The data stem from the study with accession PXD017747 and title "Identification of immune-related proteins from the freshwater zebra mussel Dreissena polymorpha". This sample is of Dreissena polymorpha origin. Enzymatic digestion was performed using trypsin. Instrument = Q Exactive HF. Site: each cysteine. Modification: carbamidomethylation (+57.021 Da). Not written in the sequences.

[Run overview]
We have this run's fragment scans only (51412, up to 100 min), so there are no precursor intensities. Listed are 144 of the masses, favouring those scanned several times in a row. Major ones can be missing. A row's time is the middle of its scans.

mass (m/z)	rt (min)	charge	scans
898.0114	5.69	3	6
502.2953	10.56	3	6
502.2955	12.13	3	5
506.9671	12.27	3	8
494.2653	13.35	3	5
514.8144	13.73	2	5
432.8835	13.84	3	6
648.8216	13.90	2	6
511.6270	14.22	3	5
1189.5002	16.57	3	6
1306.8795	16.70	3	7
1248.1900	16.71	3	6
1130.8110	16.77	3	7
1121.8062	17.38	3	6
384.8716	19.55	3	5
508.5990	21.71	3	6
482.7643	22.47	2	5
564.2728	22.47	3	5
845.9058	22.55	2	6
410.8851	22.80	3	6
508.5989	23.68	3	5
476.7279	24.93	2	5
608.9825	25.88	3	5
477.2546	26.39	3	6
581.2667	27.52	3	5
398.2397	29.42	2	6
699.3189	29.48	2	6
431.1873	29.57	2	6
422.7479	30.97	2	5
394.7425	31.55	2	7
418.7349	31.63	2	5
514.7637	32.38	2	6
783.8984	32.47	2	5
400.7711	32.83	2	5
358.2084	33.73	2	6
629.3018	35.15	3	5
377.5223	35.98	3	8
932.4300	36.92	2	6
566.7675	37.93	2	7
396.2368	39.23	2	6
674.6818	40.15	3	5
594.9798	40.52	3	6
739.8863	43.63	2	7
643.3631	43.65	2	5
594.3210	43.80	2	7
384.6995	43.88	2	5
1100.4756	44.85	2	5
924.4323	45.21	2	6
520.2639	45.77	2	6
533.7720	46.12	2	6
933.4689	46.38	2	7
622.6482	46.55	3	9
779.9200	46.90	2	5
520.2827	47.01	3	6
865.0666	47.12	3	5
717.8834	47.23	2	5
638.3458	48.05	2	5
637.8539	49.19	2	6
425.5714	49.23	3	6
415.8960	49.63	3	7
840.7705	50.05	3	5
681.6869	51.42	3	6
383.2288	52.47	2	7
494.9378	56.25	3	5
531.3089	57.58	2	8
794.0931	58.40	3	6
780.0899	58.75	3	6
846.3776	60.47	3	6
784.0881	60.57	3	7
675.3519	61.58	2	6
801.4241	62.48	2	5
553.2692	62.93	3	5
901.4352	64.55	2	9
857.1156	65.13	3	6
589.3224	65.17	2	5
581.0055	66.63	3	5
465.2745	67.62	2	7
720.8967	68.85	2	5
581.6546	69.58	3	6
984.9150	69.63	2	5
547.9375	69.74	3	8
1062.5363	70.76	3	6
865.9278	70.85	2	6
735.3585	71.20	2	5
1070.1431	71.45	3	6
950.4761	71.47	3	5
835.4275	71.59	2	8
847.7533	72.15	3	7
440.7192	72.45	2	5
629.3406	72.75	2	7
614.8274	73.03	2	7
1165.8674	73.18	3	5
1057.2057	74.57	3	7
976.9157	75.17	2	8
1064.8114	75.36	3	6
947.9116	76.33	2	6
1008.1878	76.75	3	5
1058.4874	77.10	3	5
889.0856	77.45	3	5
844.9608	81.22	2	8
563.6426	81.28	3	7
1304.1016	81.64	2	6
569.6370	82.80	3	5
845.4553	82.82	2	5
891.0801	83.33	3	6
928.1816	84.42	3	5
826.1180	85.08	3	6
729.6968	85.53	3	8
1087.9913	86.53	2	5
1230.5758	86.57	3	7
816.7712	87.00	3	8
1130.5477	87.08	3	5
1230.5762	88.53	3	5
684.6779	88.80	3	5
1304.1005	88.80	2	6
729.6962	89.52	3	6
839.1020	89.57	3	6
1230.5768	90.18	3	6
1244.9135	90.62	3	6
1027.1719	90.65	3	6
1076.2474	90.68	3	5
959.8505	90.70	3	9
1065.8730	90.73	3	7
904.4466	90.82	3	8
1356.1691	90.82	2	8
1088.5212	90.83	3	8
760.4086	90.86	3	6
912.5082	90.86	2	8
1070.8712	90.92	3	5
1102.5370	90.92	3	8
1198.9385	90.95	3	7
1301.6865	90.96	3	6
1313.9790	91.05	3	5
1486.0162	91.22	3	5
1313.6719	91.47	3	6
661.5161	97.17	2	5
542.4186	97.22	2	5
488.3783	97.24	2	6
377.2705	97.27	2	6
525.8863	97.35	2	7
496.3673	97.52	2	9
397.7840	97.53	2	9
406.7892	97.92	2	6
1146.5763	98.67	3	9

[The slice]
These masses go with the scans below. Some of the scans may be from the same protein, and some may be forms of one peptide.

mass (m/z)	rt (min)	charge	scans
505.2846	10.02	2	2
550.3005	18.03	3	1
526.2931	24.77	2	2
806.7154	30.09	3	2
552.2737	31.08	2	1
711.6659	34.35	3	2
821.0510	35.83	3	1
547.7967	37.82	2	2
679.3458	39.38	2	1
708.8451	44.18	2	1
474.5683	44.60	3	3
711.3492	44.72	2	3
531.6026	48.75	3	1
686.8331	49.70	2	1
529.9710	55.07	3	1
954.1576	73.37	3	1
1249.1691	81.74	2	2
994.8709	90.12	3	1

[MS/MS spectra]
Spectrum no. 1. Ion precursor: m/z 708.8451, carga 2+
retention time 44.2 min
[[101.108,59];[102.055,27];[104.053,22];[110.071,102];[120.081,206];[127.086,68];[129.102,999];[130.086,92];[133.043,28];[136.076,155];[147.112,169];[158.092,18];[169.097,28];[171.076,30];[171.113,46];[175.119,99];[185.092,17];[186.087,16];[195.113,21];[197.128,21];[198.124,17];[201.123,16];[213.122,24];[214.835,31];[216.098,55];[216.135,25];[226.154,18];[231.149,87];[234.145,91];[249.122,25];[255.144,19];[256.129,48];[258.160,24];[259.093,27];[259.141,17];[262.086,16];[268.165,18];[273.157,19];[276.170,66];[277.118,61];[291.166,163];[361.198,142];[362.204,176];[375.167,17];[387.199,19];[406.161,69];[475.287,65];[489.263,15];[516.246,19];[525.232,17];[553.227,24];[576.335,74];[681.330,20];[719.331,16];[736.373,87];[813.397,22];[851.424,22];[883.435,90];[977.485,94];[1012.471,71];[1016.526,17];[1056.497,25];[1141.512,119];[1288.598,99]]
Putative peptide: KFEEFCTLAGSK
Match confidence: 0.99
Next best: n/a
Protein: Tubulin polymerization-promoting protein family member 3 (DPMN_035444, A0A9D4MAK8)
Peak annotations:
129.102 y1-H2O
120.081 imm F
362.204 y4
147.112 y1
291.166 y3
1141.512 y10
1288.598 y11
130.086 y1-NH3
234.145 y2
883.435 y8
736.373 y7
576.335 y6
1012.471 y9
406.161 FEE internal
276.170 b2
475.287 y5
277.118 FE internal
101.108 a1
216.098 AGS internal
133.043 imm C(cam)
102.055 imm E
259.093 EE internal
216.135 y2-H2O
249.122 FE-CO internal
553.227 FEEF internal
258.160 b2-H2O
681.330 b5
516.246 b4-H2O
387.199 b3-H2O
273.157 y3-H2O
375.167 CTL internal
259.141 b2-NH3
262.086 CT internal
719.331 y7-NH3

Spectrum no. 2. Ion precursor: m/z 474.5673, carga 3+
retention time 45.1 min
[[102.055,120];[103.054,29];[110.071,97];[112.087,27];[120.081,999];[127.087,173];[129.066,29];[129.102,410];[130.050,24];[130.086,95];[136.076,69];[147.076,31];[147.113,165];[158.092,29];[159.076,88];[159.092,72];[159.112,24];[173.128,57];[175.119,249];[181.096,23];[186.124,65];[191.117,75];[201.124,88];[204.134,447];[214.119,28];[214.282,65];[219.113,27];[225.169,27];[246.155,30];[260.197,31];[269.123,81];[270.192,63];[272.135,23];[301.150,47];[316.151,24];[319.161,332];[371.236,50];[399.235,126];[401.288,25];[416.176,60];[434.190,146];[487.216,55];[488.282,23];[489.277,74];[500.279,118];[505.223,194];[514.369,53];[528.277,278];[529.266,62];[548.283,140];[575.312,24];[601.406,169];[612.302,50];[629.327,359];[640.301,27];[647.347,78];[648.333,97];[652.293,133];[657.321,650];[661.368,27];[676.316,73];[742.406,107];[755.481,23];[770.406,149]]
Putative peptide: RIEEELFADDGK
Match confidence: 0.99
Next best: n/a
Protein: phosphoenolpyruvate carboxykinase (GTP) (DPMN_174514, A0A9D4E6I1)
Peak annotations:
120.081 imm F
657.321 b5
204.134 y2
129.102 y1-H2O
629.327 a5
319.161 y3
528.277 b4
505.223 y5
127.087 b2-NH3^2
147.113 y1
770.406 b6
434.190 y4
652.293 y6
399.235 b3
102.055 imm E
500.279 a4
742.406 a6
130.086 y1-NH3
191.117 b3-H2O^2
186.124 y2-H2O
270.192 b2
416.176 y4-H2O
487.216 y5-H2O
371.236 a3
301.150 y3-H2O
219.113 FA internal
112.087 imm R-NH3

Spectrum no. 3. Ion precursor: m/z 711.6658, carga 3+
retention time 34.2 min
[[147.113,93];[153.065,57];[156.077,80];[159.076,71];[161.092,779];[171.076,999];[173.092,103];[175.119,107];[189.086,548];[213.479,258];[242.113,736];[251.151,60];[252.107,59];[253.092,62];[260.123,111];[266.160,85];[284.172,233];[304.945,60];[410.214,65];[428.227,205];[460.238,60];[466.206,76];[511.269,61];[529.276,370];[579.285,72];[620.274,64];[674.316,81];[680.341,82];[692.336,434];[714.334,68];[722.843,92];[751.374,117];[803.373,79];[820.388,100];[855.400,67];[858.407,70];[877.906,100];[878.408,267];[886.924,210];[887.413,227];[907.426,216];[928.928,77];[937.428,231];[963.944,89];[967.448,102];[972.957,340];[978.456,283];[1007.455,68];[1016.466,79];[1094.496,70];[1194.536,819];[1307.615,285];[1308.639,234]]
Putative peptide: TSATGGVDHLTDASQYTGSHK
Match confidence: 0.99
Next best: n/a
Protein: Tubulin polymerization-promoting protein family member 3 (DPMN_035444, A0A9D4MAK8)
Peak annotations:
171.076 b2-H2O
1194.536 y11
161.092 a2
242.113 b3-H2O
189.086 b2
692.336 y6
529.276 y5
972.957 y19^2
1307.615 y12
978.456 y9
878.408 y17-NH3^2
284.172 y2
937.428 y18^2
907.426 y8
886.924 y17^2
428.227 y4
260.123 b3
173.092 AT internal
877.906 y17-H2O^2
820.388 y7
147.113 y1
722.843 y13^2
963.944 y19-H2O^2
266.160 y2-H2O
674.316 y6-H2O
1016.466 y20^2
803.373 y7-NH3
928.928 y18-NH3^2
159.076 SA internal
858.407 y16^2
1007.455 y20-H2O^2
714.334 y13-NH3^2
410.214 y4-H2O
253.092 DH internal
511.269 y5-H2O
251.151 HL internal

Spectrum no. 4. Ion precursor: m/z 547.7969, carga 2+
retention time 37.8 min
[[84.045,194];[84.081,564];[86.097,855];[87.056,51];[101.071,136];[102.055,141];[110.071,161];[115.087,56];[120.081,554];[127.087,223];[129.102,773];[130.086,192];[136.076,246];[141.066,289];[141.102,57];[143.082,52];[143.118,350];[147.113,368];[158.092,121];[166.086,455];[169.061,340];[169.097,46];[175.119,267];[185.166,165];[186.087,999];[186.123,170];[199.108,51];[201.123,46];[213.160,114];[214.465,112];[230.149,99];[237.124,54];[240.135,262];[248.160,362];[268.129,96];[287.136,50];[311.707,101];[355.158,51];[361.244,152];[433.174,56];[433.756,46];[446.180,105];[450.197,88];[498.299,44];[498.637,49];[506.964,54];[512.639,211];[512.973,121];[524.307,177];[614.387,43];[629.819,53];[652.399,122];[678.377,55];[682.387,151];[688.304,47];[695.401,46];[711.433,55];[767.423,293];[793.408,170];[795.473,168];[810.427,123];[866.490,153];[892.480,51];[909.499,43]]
Putative peptide: ANVDK[Carbamyl]YITK
Match confidence: 0.90
Next best: n/a
Protein: Tubulin polymerization-promoting protein family member 3 (DPMN_035444, A0A9D4MAK8)
Peak annotations:
186.087 b2
86.097 imm L/I
129.102 y1-H2O
84.081 imm K-NH3
147.113 y1
248.160 y2
169.061 b2-NH3
136.076 imm Y
130.086 y1-NH3
524.307 y4
793.408 y6-NH3
361.244 y3
810.427 y6
158.092 a2
230.149 y2-H2O
268.129 b3-NH3
450.197 DK[Carbamyl]Y internal
678.377 y5-NH3
892.480 y7-NH3
87.056 imm N
695.401 y5
909.499 y7

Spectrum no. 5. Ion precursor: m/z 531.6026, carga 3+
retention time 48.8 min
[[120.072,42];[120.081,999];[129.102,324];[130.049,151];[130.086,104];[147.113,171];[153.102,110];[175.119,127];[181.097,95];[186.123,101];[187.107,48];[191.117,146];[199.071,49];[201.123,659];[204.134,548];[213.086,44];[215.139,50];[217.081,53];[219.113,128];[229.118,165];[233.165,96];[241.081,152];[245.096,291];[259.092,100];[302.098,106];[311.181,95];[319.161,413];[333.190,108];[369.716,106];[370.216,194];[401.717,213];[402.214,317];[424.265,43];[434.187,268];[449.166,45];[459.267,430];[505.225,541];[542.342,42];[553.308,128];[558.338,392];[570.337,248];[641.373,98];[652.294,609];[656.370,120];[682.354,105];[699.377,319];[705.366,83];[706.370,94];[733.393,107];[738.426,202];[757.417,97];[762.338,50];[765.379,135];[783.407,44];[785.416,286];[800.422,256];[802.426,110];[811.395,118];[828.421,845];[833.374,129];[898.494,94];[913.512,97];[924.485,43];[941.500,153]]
Relative to scan 2, this peptide measures about 171.11 Da heavier. Recurring here: that scan's y1, y2, y3, y4, y5 and y6. Moved by the same mass: scan 2's b3 to 570.337 (b4 here), b4 to 699.377 (b5 here), b5 to 828.421 (b6 here), b6 to 941.500 (b7 here).
Putative peptide: K[Carbamyl]RIEEELFADDGK
Match confidence: 0.75
Next best: [Carbamyl]-KRIEEELFADDGK (0.10)
Positional isomers that this scan does not fully resolve.
Protein: phosphoenolpyruvate carboxykinase (GTP) (DPMN_174514, A0A9D4E6I1)
Peak annotations for the leading candidate:
120.081 imm F
828.421 b6
652.294 y6
204.134 y2
505.225 y5
319.161 y3
129.102 y1-H2O
699.377 b5
434.187 y4
800.422 a6
570.337 b4
147.113 y1
941.500 b7
241.081 EE-H2O internal
191.117 FA-CO internal
765.379 y7
219.113 FA internal
553.308 b4-NH3
811.395 b6-NH3
302.098 ADD internal
682.354 b5-NH3
130.086 y1-NH3
186.123 y2-H2O
259.092 EE internal
913.512 a7
311.181 b2-NH3
187.107 y2-NH3
449.166 FADD internal
424.265 b3-NH3
924.485 b7-NH3
542.342 a4

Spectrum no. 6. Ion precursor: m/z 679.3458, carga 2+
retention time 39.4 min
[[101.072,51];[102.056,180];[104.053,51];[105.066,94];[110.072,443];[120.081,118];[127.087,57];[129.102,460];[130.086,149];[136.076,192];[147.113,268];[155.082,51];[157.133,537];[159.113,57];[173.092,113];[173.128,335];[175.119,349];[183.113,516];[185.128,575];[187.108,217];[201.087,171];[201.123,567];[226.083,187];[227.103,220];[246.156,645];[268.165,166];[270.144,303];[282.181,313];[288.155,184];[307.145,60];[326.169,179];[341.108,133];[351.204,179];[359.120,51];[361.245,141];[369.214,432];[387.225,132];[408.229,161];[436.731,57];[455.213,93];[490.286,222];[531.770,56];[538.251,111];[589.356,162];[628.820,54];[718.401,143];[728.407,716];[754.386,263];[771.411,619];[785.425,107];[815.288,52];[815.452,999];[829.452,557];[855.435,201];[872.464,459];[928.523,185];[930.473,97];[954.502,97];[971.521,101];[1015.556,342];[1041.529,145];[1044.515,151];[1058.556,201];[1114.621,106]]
Putative peptide: LAENDPEVETIK
Match confidence: 0.99
Next best: n/a
Protein: Tubulin polymerization-promoting protein family member 3 (DPMN_035444, A0A9D4MAK8)
Peak annotations:
815.452 y7
185.128 b2
157.133 a2
129.102 y1-H2O
147.113 y1
490.286 y4
102.056 imm E
326.169 PEV internal
589.356 y5
408.229 y7^2
1044.515 y9
130.086 y1-NH3
718.401 y6
361.245 y3
341.108 END-H2O internal
930.473 y8
455.213 PEVE internal
359.120 END internal

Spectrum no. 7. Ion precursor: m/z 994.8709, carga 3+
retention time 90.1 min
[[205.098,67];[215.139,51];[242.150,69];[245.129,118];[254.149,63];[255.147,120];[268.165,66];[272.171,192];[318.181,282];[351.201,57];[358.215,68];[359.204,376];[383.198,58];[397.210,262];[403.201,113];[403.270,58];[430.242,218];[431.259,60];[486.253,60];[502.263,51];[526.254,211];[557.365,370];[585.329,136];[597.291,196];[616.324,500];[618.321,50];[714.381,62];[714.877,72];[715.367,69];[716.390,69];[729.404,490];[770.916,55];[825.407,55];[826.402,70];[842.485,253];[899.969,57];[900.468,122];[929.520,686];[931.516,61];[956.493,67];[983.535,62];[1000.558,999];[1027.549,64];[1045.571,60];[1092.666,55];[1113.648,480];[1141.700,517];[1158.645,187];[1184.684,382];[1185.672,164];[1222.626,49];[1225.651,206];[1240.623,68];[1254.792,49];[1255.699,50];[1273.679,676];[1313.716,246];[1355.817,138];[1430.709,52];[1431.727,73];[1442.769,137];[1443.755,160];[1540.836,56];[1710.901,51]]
Putative peptide: FGLIQTQKELDPGLEEAIASLIWASPR
Match confidence: 0.99
Next best: n/a
Protein: IST1 homolog (DPMN_050532, A0A9D4CHE0)
Peak annotations:
1000.558 y9
929.520 y8
1273.679 b11
616.324 y5
729.404 y6
1113.648 y10
1184.684 y11
359.204 y3
318.181 b3
397.210 PGLE internal
842.485 y7
1313.716 y12
430.242 y4
526.254 PGLEE internal
597.291 PGLEEA internal
272.171 y2
1158.645 b10
1442.769 y13
900.468 b16^2 13C
255.147 y2-NH3
714.877 b13^2 13C
242.150 IQ internal
205.098 b2
268.165 PGL internal
1027.549 b19^2
983.535 y9-NH3
714.381 b13^2
431.259 b4
1045.571 b9
486.253 KELD internal
403.270 a4
899.969 b16^2
1540.836 b14
770.916 b14^2

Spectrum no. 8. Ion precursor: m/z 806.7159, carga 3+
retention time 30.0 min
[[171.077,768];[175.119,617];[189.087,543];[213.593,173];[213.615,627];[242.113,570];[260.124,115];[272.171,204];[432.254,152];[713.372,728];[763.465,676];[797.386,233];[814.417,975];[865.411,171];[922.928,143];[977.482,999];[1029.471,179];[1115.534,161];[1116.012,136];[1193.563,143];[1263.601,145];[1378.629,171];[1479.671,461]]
Relative to scan 3, this peptide measures about 285.15 Da heavier. Recurring here: scan 3's b2 and b3. Moved by the same mass: scan 3's y1 to 432.254 (y3 here), y4 to 713.372 (y6 here), y5 to 814.417 (y7 here), y6 to 977.482 (y8 here), y9 to 1263.601 (y11 here).
Putative peptide: TSATGGVDHLTDASQYTGSHKER
Match confidence: 0.99
Next best: n/a
Protein: Tubulin polymerization-promoting protein family member 3 (DPMN_035444, A0A9D4MAK8)
Peak annotations:
977.482 y8
814.417 y7
171.077 b2-H2O
713.372 y6
175.119 y1
242.113 b3-H2O
189.087 b2
1479.671 y13
797.386 y7-NH3
1029.471 y19^2
865.411 y15^2
1378.629 y12
1115.534 y21^2
432.254 y3
1263.601 y11
922.928 y16^2
260.124 b3

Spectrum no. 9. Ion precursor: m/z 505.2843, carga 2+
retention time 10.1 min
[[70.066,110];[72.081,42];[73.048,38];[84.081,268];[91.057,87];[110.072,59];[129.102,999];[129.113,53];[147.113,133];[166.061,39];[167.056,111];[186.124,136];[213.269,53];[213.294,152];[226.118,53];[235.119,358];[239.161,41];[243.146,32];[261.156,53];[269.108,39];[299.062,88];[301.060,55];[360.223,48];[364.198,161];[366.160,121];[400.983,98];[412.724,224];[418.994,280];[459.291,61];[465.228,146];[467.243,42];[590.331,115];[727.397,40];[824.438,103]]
Putative peptide: GKPHMVVNK
Match confidence: 0.99
Next best: n/a
Protein: Tubulin polymerization-promoting protein family member 3 (DPMN_035444, A0A9D4MAK8)
Peak annotations:
129.102 y1-H2O
84.081 imm K-NH3
412.724 y7^2
364.198 y6^2
465.228 PHMV internal
186.124 b2
147.113 y1
366.160 PHM internal
590.331 y5
70.066 imm P
824.438 y7
459.291 y4
110.072 imm H
261.156 y2
360.223 y3
72.081 imm V
467.243 HMVV internal
727.397 y6
243.146 y2-H2O

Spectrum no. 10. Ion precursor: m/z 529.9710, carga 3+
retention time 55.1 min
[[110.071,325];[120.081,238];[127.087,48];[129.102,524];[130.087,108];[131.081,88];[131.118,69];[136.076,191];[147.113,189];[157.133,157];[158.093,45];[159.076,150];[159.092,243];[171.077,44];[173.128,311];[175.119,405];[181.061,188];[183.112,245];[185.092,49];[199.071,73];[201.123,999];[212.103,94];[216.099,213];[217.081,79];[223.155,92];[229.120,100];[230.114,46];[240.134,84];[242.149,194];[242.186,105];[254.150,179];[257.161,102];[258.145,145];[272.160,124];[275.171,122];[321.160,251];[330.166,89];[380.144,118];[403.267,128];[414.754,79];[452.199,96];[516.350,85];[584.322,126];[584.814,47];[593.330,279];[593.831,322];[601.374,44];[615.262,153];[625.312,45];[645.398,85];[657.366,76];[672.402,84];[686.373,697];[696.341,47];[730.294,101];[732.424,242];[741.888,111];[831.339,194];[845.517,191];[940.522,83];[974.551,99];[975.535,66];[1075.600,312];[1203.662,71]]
Putative peptide: ISALQTELSELKQK
Match confidence: 0.99
Next best: n/a
Protein: Uncharacterized protein (DPMN_104256, A0A9D4HA20)
Peak annotations:
201.123 b2
129.102 y1-H2O
593.831 y10-H2O^2 13C
1075.600 y9
173.128 a2
593.330 y10-H2O^2
183.112 b2-H2O
732.424 y6
242.149 LQ internal
845.517 y7
147.113 y1
254.150 b3-H2O
159.076 SA internal
258.145 y2-NH3
403.267 y3
272.160 b3
275.171 y2
130.087 y1-NH3
242.186 LK internal
257.161 y2-H2O
974.551 y8
212.103 QT-H2O internal
330.166 ELS internal
131.081 SA-CO internal
516.350 y4
645.398 y5
217.081 SE internal
657.366 b12^2
199.071 SE-H2O internal
1203.662 y10
230.114 QT internal

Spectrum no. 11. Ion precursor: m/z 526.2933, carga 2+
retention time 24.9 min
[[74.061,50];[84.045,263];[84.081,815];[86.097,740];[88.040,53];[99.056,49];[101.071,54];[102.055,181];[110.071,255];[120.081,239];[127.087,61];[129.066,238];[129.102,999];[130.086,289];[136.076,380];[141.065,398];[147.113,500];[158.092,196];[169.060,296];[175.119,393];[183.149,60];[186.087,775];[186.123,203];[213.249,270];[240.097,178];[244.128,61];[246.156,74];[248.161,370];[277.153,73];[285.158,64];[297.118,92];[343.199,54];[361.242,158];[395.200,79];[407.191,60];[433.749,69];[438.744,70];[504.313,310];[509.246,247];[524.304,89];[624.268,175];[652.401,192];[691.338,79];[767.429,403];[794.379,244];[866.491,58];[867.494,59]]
Compared with scan 4, the neutral mass is about 43.01 Da lighter. Recurring here: that scan's b2, y1, y2, y3 and y4. Shifted by that mass: scan 4's y5 to 652.401, y6 to 767.429, y7 to 866.491.
Putative peptide: ANVDKYITK
Match confidence: 0.99
Next best: n/a
Protein: Tubulin polymerization-promoting protein family member 3 (DPMN_035444, A0A9D4MAK8)
Peak annotations:
129.102 y1-H2O
84.081 imm K-NH3
186.087 b2
86.097 imm L/I
147.113 y1
767.429 y6
136.076 imm Y
248.161 y2
169.060 b2-NH3
130.086 y1-NH3
158.092 a2
652.401 y5
361.242 y3
524.304 y4
691.338 b6
277.153 YI internal
433.749 y7^2
285.158 b3
244.128 DK internal
407.191 DKY internal
867.494 y7 13C
866.491 y7
343.199 VDK internal
88.040 imm D
74.061 imm T

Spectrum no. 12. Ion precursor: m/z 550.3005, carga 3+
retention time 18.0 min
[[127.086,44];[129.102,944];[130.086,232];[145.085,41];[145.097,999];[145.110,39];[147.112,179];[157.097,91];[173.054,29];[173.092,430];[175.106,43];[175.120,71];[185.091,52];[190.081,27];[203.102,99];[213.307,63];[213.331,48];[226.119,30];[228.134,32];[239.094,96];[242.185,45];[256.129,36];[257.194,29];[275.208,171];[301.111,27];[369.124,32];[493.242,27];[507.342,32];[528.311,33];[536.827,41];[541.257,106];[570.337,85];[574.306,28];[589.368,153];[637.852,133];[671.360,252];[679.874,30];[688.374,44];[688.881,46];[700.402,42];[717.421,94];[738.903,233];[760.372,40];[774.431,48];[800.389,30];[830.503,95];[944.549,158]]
Putative peptide: TATTSDKNLQNSLKK
Match confidence: 0.99
Next best: n/a
Protein: Transcription factor BTF3 (DPMN_192604, A0A9D3Y508)
Peak annotations:
145.097 a2
129.102 y1-H2O
173.092 b2
738.903 y13^2
130.086 y1-NH3
147.112 y1
275.208 y2
944.549 y8
589.368 y5
637.852 y11^2
203.102 TT internal
830.503 y7
717.421 y6
185.091 TT-H2O internal
774.431 y14^2
688.881 y12^2 13C
242.185 LK internal
688.374 y12^2
175.106 TT-CO internal
700.402 y6-NH3
536.827 y9^2
256.129 b3-H2O
528.311 y9-NH3^2
228.134 NL internal
679.874 y12-NH3^2
257.194 y2-H2O

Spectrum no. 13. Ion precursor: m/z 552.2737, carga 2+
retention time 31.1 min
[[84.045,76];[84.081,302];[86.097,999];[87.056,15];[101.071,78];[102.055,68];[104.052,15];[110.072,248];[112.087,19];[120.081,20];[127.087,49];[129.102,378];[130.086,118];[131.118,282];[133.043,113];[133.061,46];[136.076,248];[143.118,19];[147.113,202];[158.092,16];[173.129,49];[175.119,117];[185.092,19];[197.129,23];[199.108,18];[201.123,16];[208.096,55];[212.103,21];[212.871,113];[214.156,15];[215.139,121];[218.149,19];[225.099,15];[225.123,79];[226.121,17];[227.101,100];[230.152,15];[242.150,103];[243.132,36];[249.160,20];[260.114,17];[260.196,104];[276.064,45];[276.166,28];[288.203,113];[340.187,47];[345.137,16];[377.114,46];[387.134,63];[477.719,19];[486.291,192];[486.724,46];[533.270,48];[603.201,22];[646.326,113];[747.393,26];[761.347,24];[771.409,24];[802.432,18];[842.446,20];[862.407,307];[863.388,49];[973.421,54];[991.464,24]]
Putative peptide: LQTDCPEIK
Match confidence: 0.99
Next best: n/a
Protein: IST1 homolog (DPMN_050532, A0A9D4CHE0)
Peak annotations:
86.097 imm L/I
129.102 y1-H2O
862.407 y7
84.081 imm K-NH3
147.113 y1
486.291 y4
215.139 EI-CO internal
130.086 y1-NH3
133.043 imm C(cam)
646.326 y5
260.196 y2
242.150 b2
227.101 PE internal
225.123 b2-NH3
101.071 imm Q
84.045 imm E-H2O
102.055 imm E
387.134 CPE internal
973.421 y8-NH3
340.187 PEI internal
377.114 TDC internal
486.724 y8-H2O^2
276.064 DC internal
243.132 EI internal
761.347 y6
199.108 PE-CO internal
214.156 a2

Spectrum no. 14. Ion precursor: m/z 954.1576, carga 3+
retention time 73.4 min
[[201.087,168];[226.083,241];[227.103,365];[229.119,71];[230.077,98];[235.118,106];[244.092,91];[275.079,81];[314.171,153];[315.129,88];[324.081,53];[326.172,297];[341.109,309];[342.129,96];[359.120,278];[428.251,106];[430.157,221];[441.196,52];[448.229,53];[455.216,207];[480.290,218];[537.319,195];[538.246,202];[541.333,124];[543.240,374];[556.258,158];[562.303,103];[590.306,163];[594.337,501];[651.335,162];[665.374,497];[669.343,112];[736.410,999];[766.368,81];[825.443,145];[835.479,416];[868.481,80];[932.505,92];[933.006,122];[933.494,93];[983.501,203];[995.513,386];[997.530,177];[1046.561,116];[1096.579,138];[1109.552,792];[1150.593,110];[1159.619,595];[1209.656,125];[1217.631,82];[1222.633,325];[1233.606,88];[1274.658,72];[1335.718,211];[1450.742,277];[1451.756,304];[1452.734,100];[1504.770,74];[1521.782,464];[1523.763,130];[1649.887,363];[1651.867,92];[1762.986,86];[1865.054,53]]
Putative peptide: LAENDPEVETIKADLINCVAAGGPHVK
Match confidence: 0.99
Next best: n/a
Protein: Tubulin polymerization-promoting protein family member 3 (DPMN_035444, A0A9D4MAK8)
Peak annotations:
736.410 y8
1109.552 y11
1159.619 y22^2
594.337 y6
665.374 y7
1521.782 y15
835.479 y9
995.513 y10
543.240 b5
227.103 PE internal
1649.887 y16
1222.633 y12
341.109 END-H2O internal
1451.756 y14 13C
326.172 PEV internal
359.120 END internal
1450.742 y14
226.083 EN-H2O internal
430.157 AEND internal
480.290 y4
1335.718 y13
455.216 PEVE internal
537.319 y5
201.087 AE internal
556.258 PEVET internal
314.171 b3
825.443 y16^2
933.006 y18^2 13C
1046.561 y20^2
669.343 PEVETI internal
1150.593 y22-H2O^2
428.251 IKAD internal
235.118 PH internal
230.077 ND internal
342.129 DPE internal
933.494 b17^2
932.505 y18^2
244.092 EN internal
315.129 AEN internal
1762.986 y17
275.079 NC internal
1504.770 y15-NH3
229.119 EV internal
441.196 DPEV internal

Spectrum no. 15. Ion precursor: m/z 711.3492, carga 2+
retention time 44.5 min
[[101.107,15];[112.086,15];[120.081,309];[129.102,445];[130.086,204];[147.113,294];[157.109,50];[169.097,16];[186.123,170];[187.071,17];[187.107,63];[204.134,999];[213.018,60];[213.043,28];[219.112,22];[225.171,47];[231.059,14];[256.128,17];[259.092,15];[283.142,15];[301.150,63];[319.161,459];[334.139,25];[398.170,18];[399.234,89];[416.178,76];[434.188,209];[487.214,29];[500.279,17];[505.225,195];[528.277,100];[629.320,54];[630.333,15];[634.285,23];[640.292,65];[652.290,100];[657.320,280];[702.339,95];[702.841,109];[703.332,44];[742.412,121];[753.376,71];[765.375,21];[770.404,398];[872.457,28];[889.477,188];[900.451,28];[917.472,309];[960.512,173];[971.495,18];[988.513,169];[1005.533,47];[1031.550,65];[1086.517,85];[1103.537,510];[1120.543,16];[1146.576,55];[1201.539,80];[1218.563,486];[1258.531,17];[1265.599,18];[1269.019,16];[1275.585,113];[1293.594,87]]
Same neutral mass as scan 2, in a different charge state. Recurring here: that scan's b5, b6, y1, y2, y3, y4, y5 and y6.
Putative peptide: RIEEELFADDGK
Match confidence: 0.99
Next best: n/a
Protein: phosphoenolpyruvate carboxykinase (GTP) (DPMN_174514, A0A9D4E6I1)
Peak annotations:
204.134 y2
1103.537 b9
1218.563 b10
319.161 y3
129.102 y1-H2O
770.404 b6
917.472 b7
120.081 imm F
147.113 y1
657.320 b5
434.188 y4
130.086 y1-NH3
505.225 y5
889.477 a7
960.512 a8
186.123 y2-H2O
988.513 b8
742.412 a6
1275.585 b11
702.841 p-NH3^2
652.290 y6
528.277 b4
702.339 p-H2O^2
399.234 b3
1086.517 b9-NH3
1201.539 b10-NH3
416.178 y4-H2O
753.376 b6-NH3
640.292 b5-NH3
301.150 y3-H2O
187.107 y2-NH3
487.214 y5-H2O
900.451 b7-NH3
334.139 FAD internal
634.285 y6-H2O
219.112 FA internal
765.375 y7
1265.599 y11
500.279 a4
187.071 AD internal
101.107 imm K
259.092 EE internal
112.086 imm R-NH3
231.059 DD internal

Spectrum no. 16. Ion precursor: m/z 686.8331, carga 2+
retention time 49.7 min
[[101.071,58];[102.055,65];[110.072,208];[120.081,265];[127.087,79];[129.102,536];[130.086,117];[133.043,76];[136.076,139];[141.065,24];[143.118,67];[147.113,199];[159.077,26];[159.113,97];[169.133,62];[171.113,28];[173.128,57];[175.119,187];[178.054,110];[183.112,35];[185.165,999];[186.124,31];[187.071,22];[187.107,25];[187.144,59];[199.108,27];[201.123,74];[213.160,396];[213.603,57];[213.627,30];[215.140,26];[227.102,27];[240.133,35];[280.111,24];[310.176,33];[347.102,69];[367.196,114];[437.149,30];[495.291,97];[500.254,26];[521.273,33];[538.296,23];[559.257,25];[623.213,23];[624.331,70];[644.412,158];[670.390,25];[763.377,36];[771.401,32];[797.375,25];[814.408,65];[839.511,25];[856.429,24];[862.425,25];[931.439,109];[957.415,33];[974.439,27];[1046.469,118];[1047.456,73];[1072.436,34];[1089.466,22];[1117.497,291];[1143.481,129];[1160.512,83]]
Putative peptide: LVADCFEK[Carbamyl]GYK
Match confidence: 0.80
Next best: n/a
Protein: Tubulin polymerization-promoting protein family member 3 (DPMN_035444, A0A9D4MAK8), if the peptide is right
Peak annotations:
185.165 a2
129.102 y1-H2O
213.160 b2
120.081 imm F
147.113 y1
136.076 imm Y
1143.481 y9-NH3
1046.469 b9-NH3
130.086 y1-NH3
367.196 y3
1160.512 y9
133.043 imm C(cam)
347.102 ADC internal
143.118 VA-CO internal
102.055 imm E
814.408 y6
1072.436 y8-NH3
521.273 y4-NH3
957.415 y7-NH3
310.176 y2
437.149 CFE internal
171.113 VA internal
974.439 y7
159.077 AD-CO internal
797.375 y6-NH3
559.257 b5
538.296 y4
187.071 AD internal
1089.466 y8

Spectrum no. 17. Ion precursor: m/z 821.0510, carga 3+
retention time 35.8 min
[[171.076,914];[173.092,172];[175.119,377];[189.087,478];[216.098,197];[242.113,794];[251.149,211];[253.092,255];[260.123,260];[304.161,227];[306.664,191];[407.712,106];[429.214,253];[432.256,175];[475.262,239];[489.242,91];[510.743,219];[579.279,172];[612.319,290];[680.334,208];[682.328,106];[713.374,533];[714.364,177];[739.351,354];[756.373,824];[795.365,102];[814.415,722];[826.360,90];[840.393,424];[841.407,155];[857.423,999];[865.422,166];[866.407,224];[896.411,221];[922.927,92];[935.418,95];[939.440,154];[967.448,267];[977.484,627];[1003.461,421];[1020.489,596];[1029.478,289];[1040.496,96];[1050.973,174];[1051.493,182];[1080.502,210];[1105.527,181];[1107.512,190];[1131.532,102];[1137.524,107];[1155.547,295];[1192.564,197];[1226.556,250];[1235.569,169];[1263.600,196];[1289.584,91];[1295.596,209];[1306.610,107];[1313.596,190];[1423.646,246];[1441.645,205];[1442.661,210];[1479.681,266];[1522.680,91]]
Against scan 8, this peptide measures about 43.01 Da heavier. Shared peaks include scan 8's b2, b3 and y1. Moved by the same mass: that scan's y3 to 475.262, y6 to 756.373, y7 to 857.423, y8 to 1020.489, y11 to 1306.610.
Putative peptide: TSATGGVDHLTDASQYTGSHK[Carbamyl]ER
Match confidence: 0.90
Next best: n/a
Protein: Tubulin polymerization-promoting protein family member 3 (DPMN_035444, A0A9D4MAK8)
Peak annotations:
857.423 y7
171.076 b2-H2O
756.373 y6
242.113 b3-H2O
1020.489 y8
189.087 b2
840.393 y7-NH3
1003.461 y8-NH3
175.119 y1
739.351 y6-NH3
612.319 y4
260.123 b3
253.092 DH internal
429.214 y7^2
1226.556 b13
1423.646 b15-H2O
475.262 y3
304.161 y2
510.743 y8^2
251.149 HL internal
1442.661 b15 13C
1295.596 b14-H2O
1441.645 b15
216.098 SQ internal
306.664 y4^2
1313.596 b14
1050.973 y19^2
173.092 AT internal
1235.569 y10
939.440 b10
1137.524 b12-H2O
1306.610 y11
682.328 y5-NH3
1131.532 y9-NH3
1040.496 b11
935.418 y16-H2O^2
1289.584 y11-NH3
1522.680 y13
826.360 b9

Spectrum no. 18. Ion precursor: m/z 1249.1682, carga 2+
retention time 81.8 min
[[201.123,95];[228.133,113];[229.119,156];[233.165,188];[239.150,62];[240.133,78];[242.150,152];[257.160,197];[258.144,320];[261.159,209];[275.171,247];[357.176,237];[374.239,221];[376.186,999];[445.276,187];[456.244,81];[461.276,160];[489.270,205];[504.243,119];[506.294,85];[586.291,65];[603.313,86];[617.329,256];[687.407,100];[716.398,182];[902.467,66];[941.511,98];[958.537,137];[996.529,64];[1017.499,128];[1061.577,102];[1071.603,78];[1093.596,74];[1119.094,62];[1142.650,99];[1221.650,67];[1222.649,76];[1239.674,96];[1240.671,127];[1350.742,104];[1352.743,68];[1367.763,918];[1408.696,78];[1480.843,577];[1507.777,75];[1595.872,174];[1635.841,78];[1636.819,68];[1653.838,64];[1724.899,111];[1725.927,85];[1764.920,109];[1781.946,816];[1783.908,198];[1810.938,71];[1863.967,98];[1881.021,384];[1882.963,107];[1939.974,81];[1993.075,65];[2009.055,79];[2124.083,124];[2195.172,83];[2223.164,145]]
Putative peptide: FLDLQVGEDLPQAIRDELAVQK
Match confidence: 0.99
Next best: n/a
Protein: phosphoenolpyruvate carboxykinase (GTP) (DPMN_174514, A0A9D4E6I1)
Peak annotations:
376.186 b3
1367.763 y12
1781.946 y16
1480.843 y13
1881.021 y17
258.144 y2-NH3
617.329 b5
275.171 y2
357.176 DLQ internal
374.239 y3
261.159 b2
489.270 b4
257.160 y2-H2O
233.165 a2
445.276 y4
716.398 b6
1595.872 y14
461.276 a4
229.119 LD internal
242.150 LQ internal
2223.164 b20
958.537 y8
1017.499 b9
2124.083 b19
228.133 QV internal
1724.899 y15
1764.920 y16-NH3
1350.742 y12-NH3
1061.577 y19^2
687.407 y6
1142.650 y10
941.511 y8-NH3
1863.967 y17-NH3
201.123 LD-CO internal
2195.172 a20
456.244 DLQV internal
1939.974 b17
2009.055 y18
1071.603 y9
1408.696 b13-H2O
1810.938 b16
902.467 b8
996.529 y18-NH3^2
1119.094 y20^2

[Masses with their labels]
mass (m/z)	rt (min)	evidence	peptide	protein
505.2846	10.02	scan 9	GKPHMVVNK	Tubulin polymerization-promoting protein family member 3 (A0A9D4MAK8)
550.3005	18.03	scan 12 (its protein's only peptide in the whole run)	TATTSDKNLQNSLKK	Transcription factor BTF3 (A0A9D3Y508) (rests on one peptide)
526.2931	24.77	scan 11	ANVDKYITK	Tubulin polymerization-promoting protein family member 3 (A0A9D4MAK8)
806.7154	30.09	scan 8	TSATGGVDHLTDASQYTGSHKER	Tubulin polymerization-promoting protein family member 3 (A0A9D4MAK8)
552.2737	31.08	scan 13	LQTDCPEIK	IST1 homolog (A0A9D4CHE0)
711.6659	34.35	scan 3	TSATGGVDHLTDASQYTGSHK	Tubulin polymerization-promoting protein family member 3 (A0A9D4MAK8)
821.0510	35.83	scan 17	TSATGGVDHLTDASQYTGSHK[Carbamyl]ER	Tubulin polymerization-promoting protein family member 3 (A0A9D4MAK8)
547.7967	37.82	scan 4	ANVDK[Carbamyl]YITK	Tubulin polymerization-promoting protein family member 3 (A0A9D4MAK8)
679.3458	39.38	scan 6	LAENDPEVETIK	Tubulin polymerization-promoting protein family member 3 (A0A9D4MAK8)
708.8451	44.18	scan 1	KFEEFCTLAGSK	Tubulin polymerization-promoting protein family member 3 (A0A9D4MAK8)
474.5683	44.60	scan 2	RIEEELFADDGK	phosphoenolpyruvate carboxykinase (GTP) (A0A9D4E6I1)
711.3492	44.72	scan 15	RIEEELFADDGK	phosphoenolpyruvate carboxykinase (GTP) (A0A9D4E6I1)
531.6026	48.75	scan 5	K[Carbamyl]RIEEELFADDGK (site uncertain)	phosphoenolpyruvate carboxykinase (GTP) (A0A9D4E6I1)
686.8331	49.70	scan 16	LVADCFEK[Carbamyl]GYK (uncertain)	Tubulin polymerization-promoting protein family member 3 (A0A9D4MAK8), if the peptide is right
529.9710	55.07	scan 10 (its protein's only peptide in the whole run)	ISALQTELSELKQK	Uncharacterized protein (A0A9D4HA20) (rests on one peptide)
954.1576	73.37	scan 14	LAENDPEVETIKADLINCVAAGGPHVK	Tubulin polymerization-promoting protein family member 3 (A0A9D4MAK8)
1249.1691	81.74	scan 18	FLDLQVGEDLPQAIRDELAVQK	phosphoenolpyruvate carboxykinase (GTP) (A0A9D4E6I1)
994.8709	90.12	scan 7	FGLIQTQKELDPGLEEAIASLIWASPR	IST1 homolog (A0A9D4CHE0)

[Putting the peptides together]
- Scans 1, 3, 4, 6, 8, 9, 11, 14 and 17: 7 peptides of Tubulin polymerization-promoting protein family member 3 (DPMN_035444, A0A9D4MAK8). These scans cover residues 11-22, 65-82, 97-123 and 127-149 of its 184 residues. Scan 16 may belong here too.
- Scans 2, 5, 15 and 18: 3 peptides of phosphoenolpyruvate carboxykinase (GTP) (DPMN_174514, A0A9D4E6I1). These scans cover residues 616-650 of its 650 residues.
- Scans 7 and 13: 2 peptides of IST1 homolog (DPMN_050532, A0A9D4CHE0). These scans cover residues 83-118 of its 361 residues.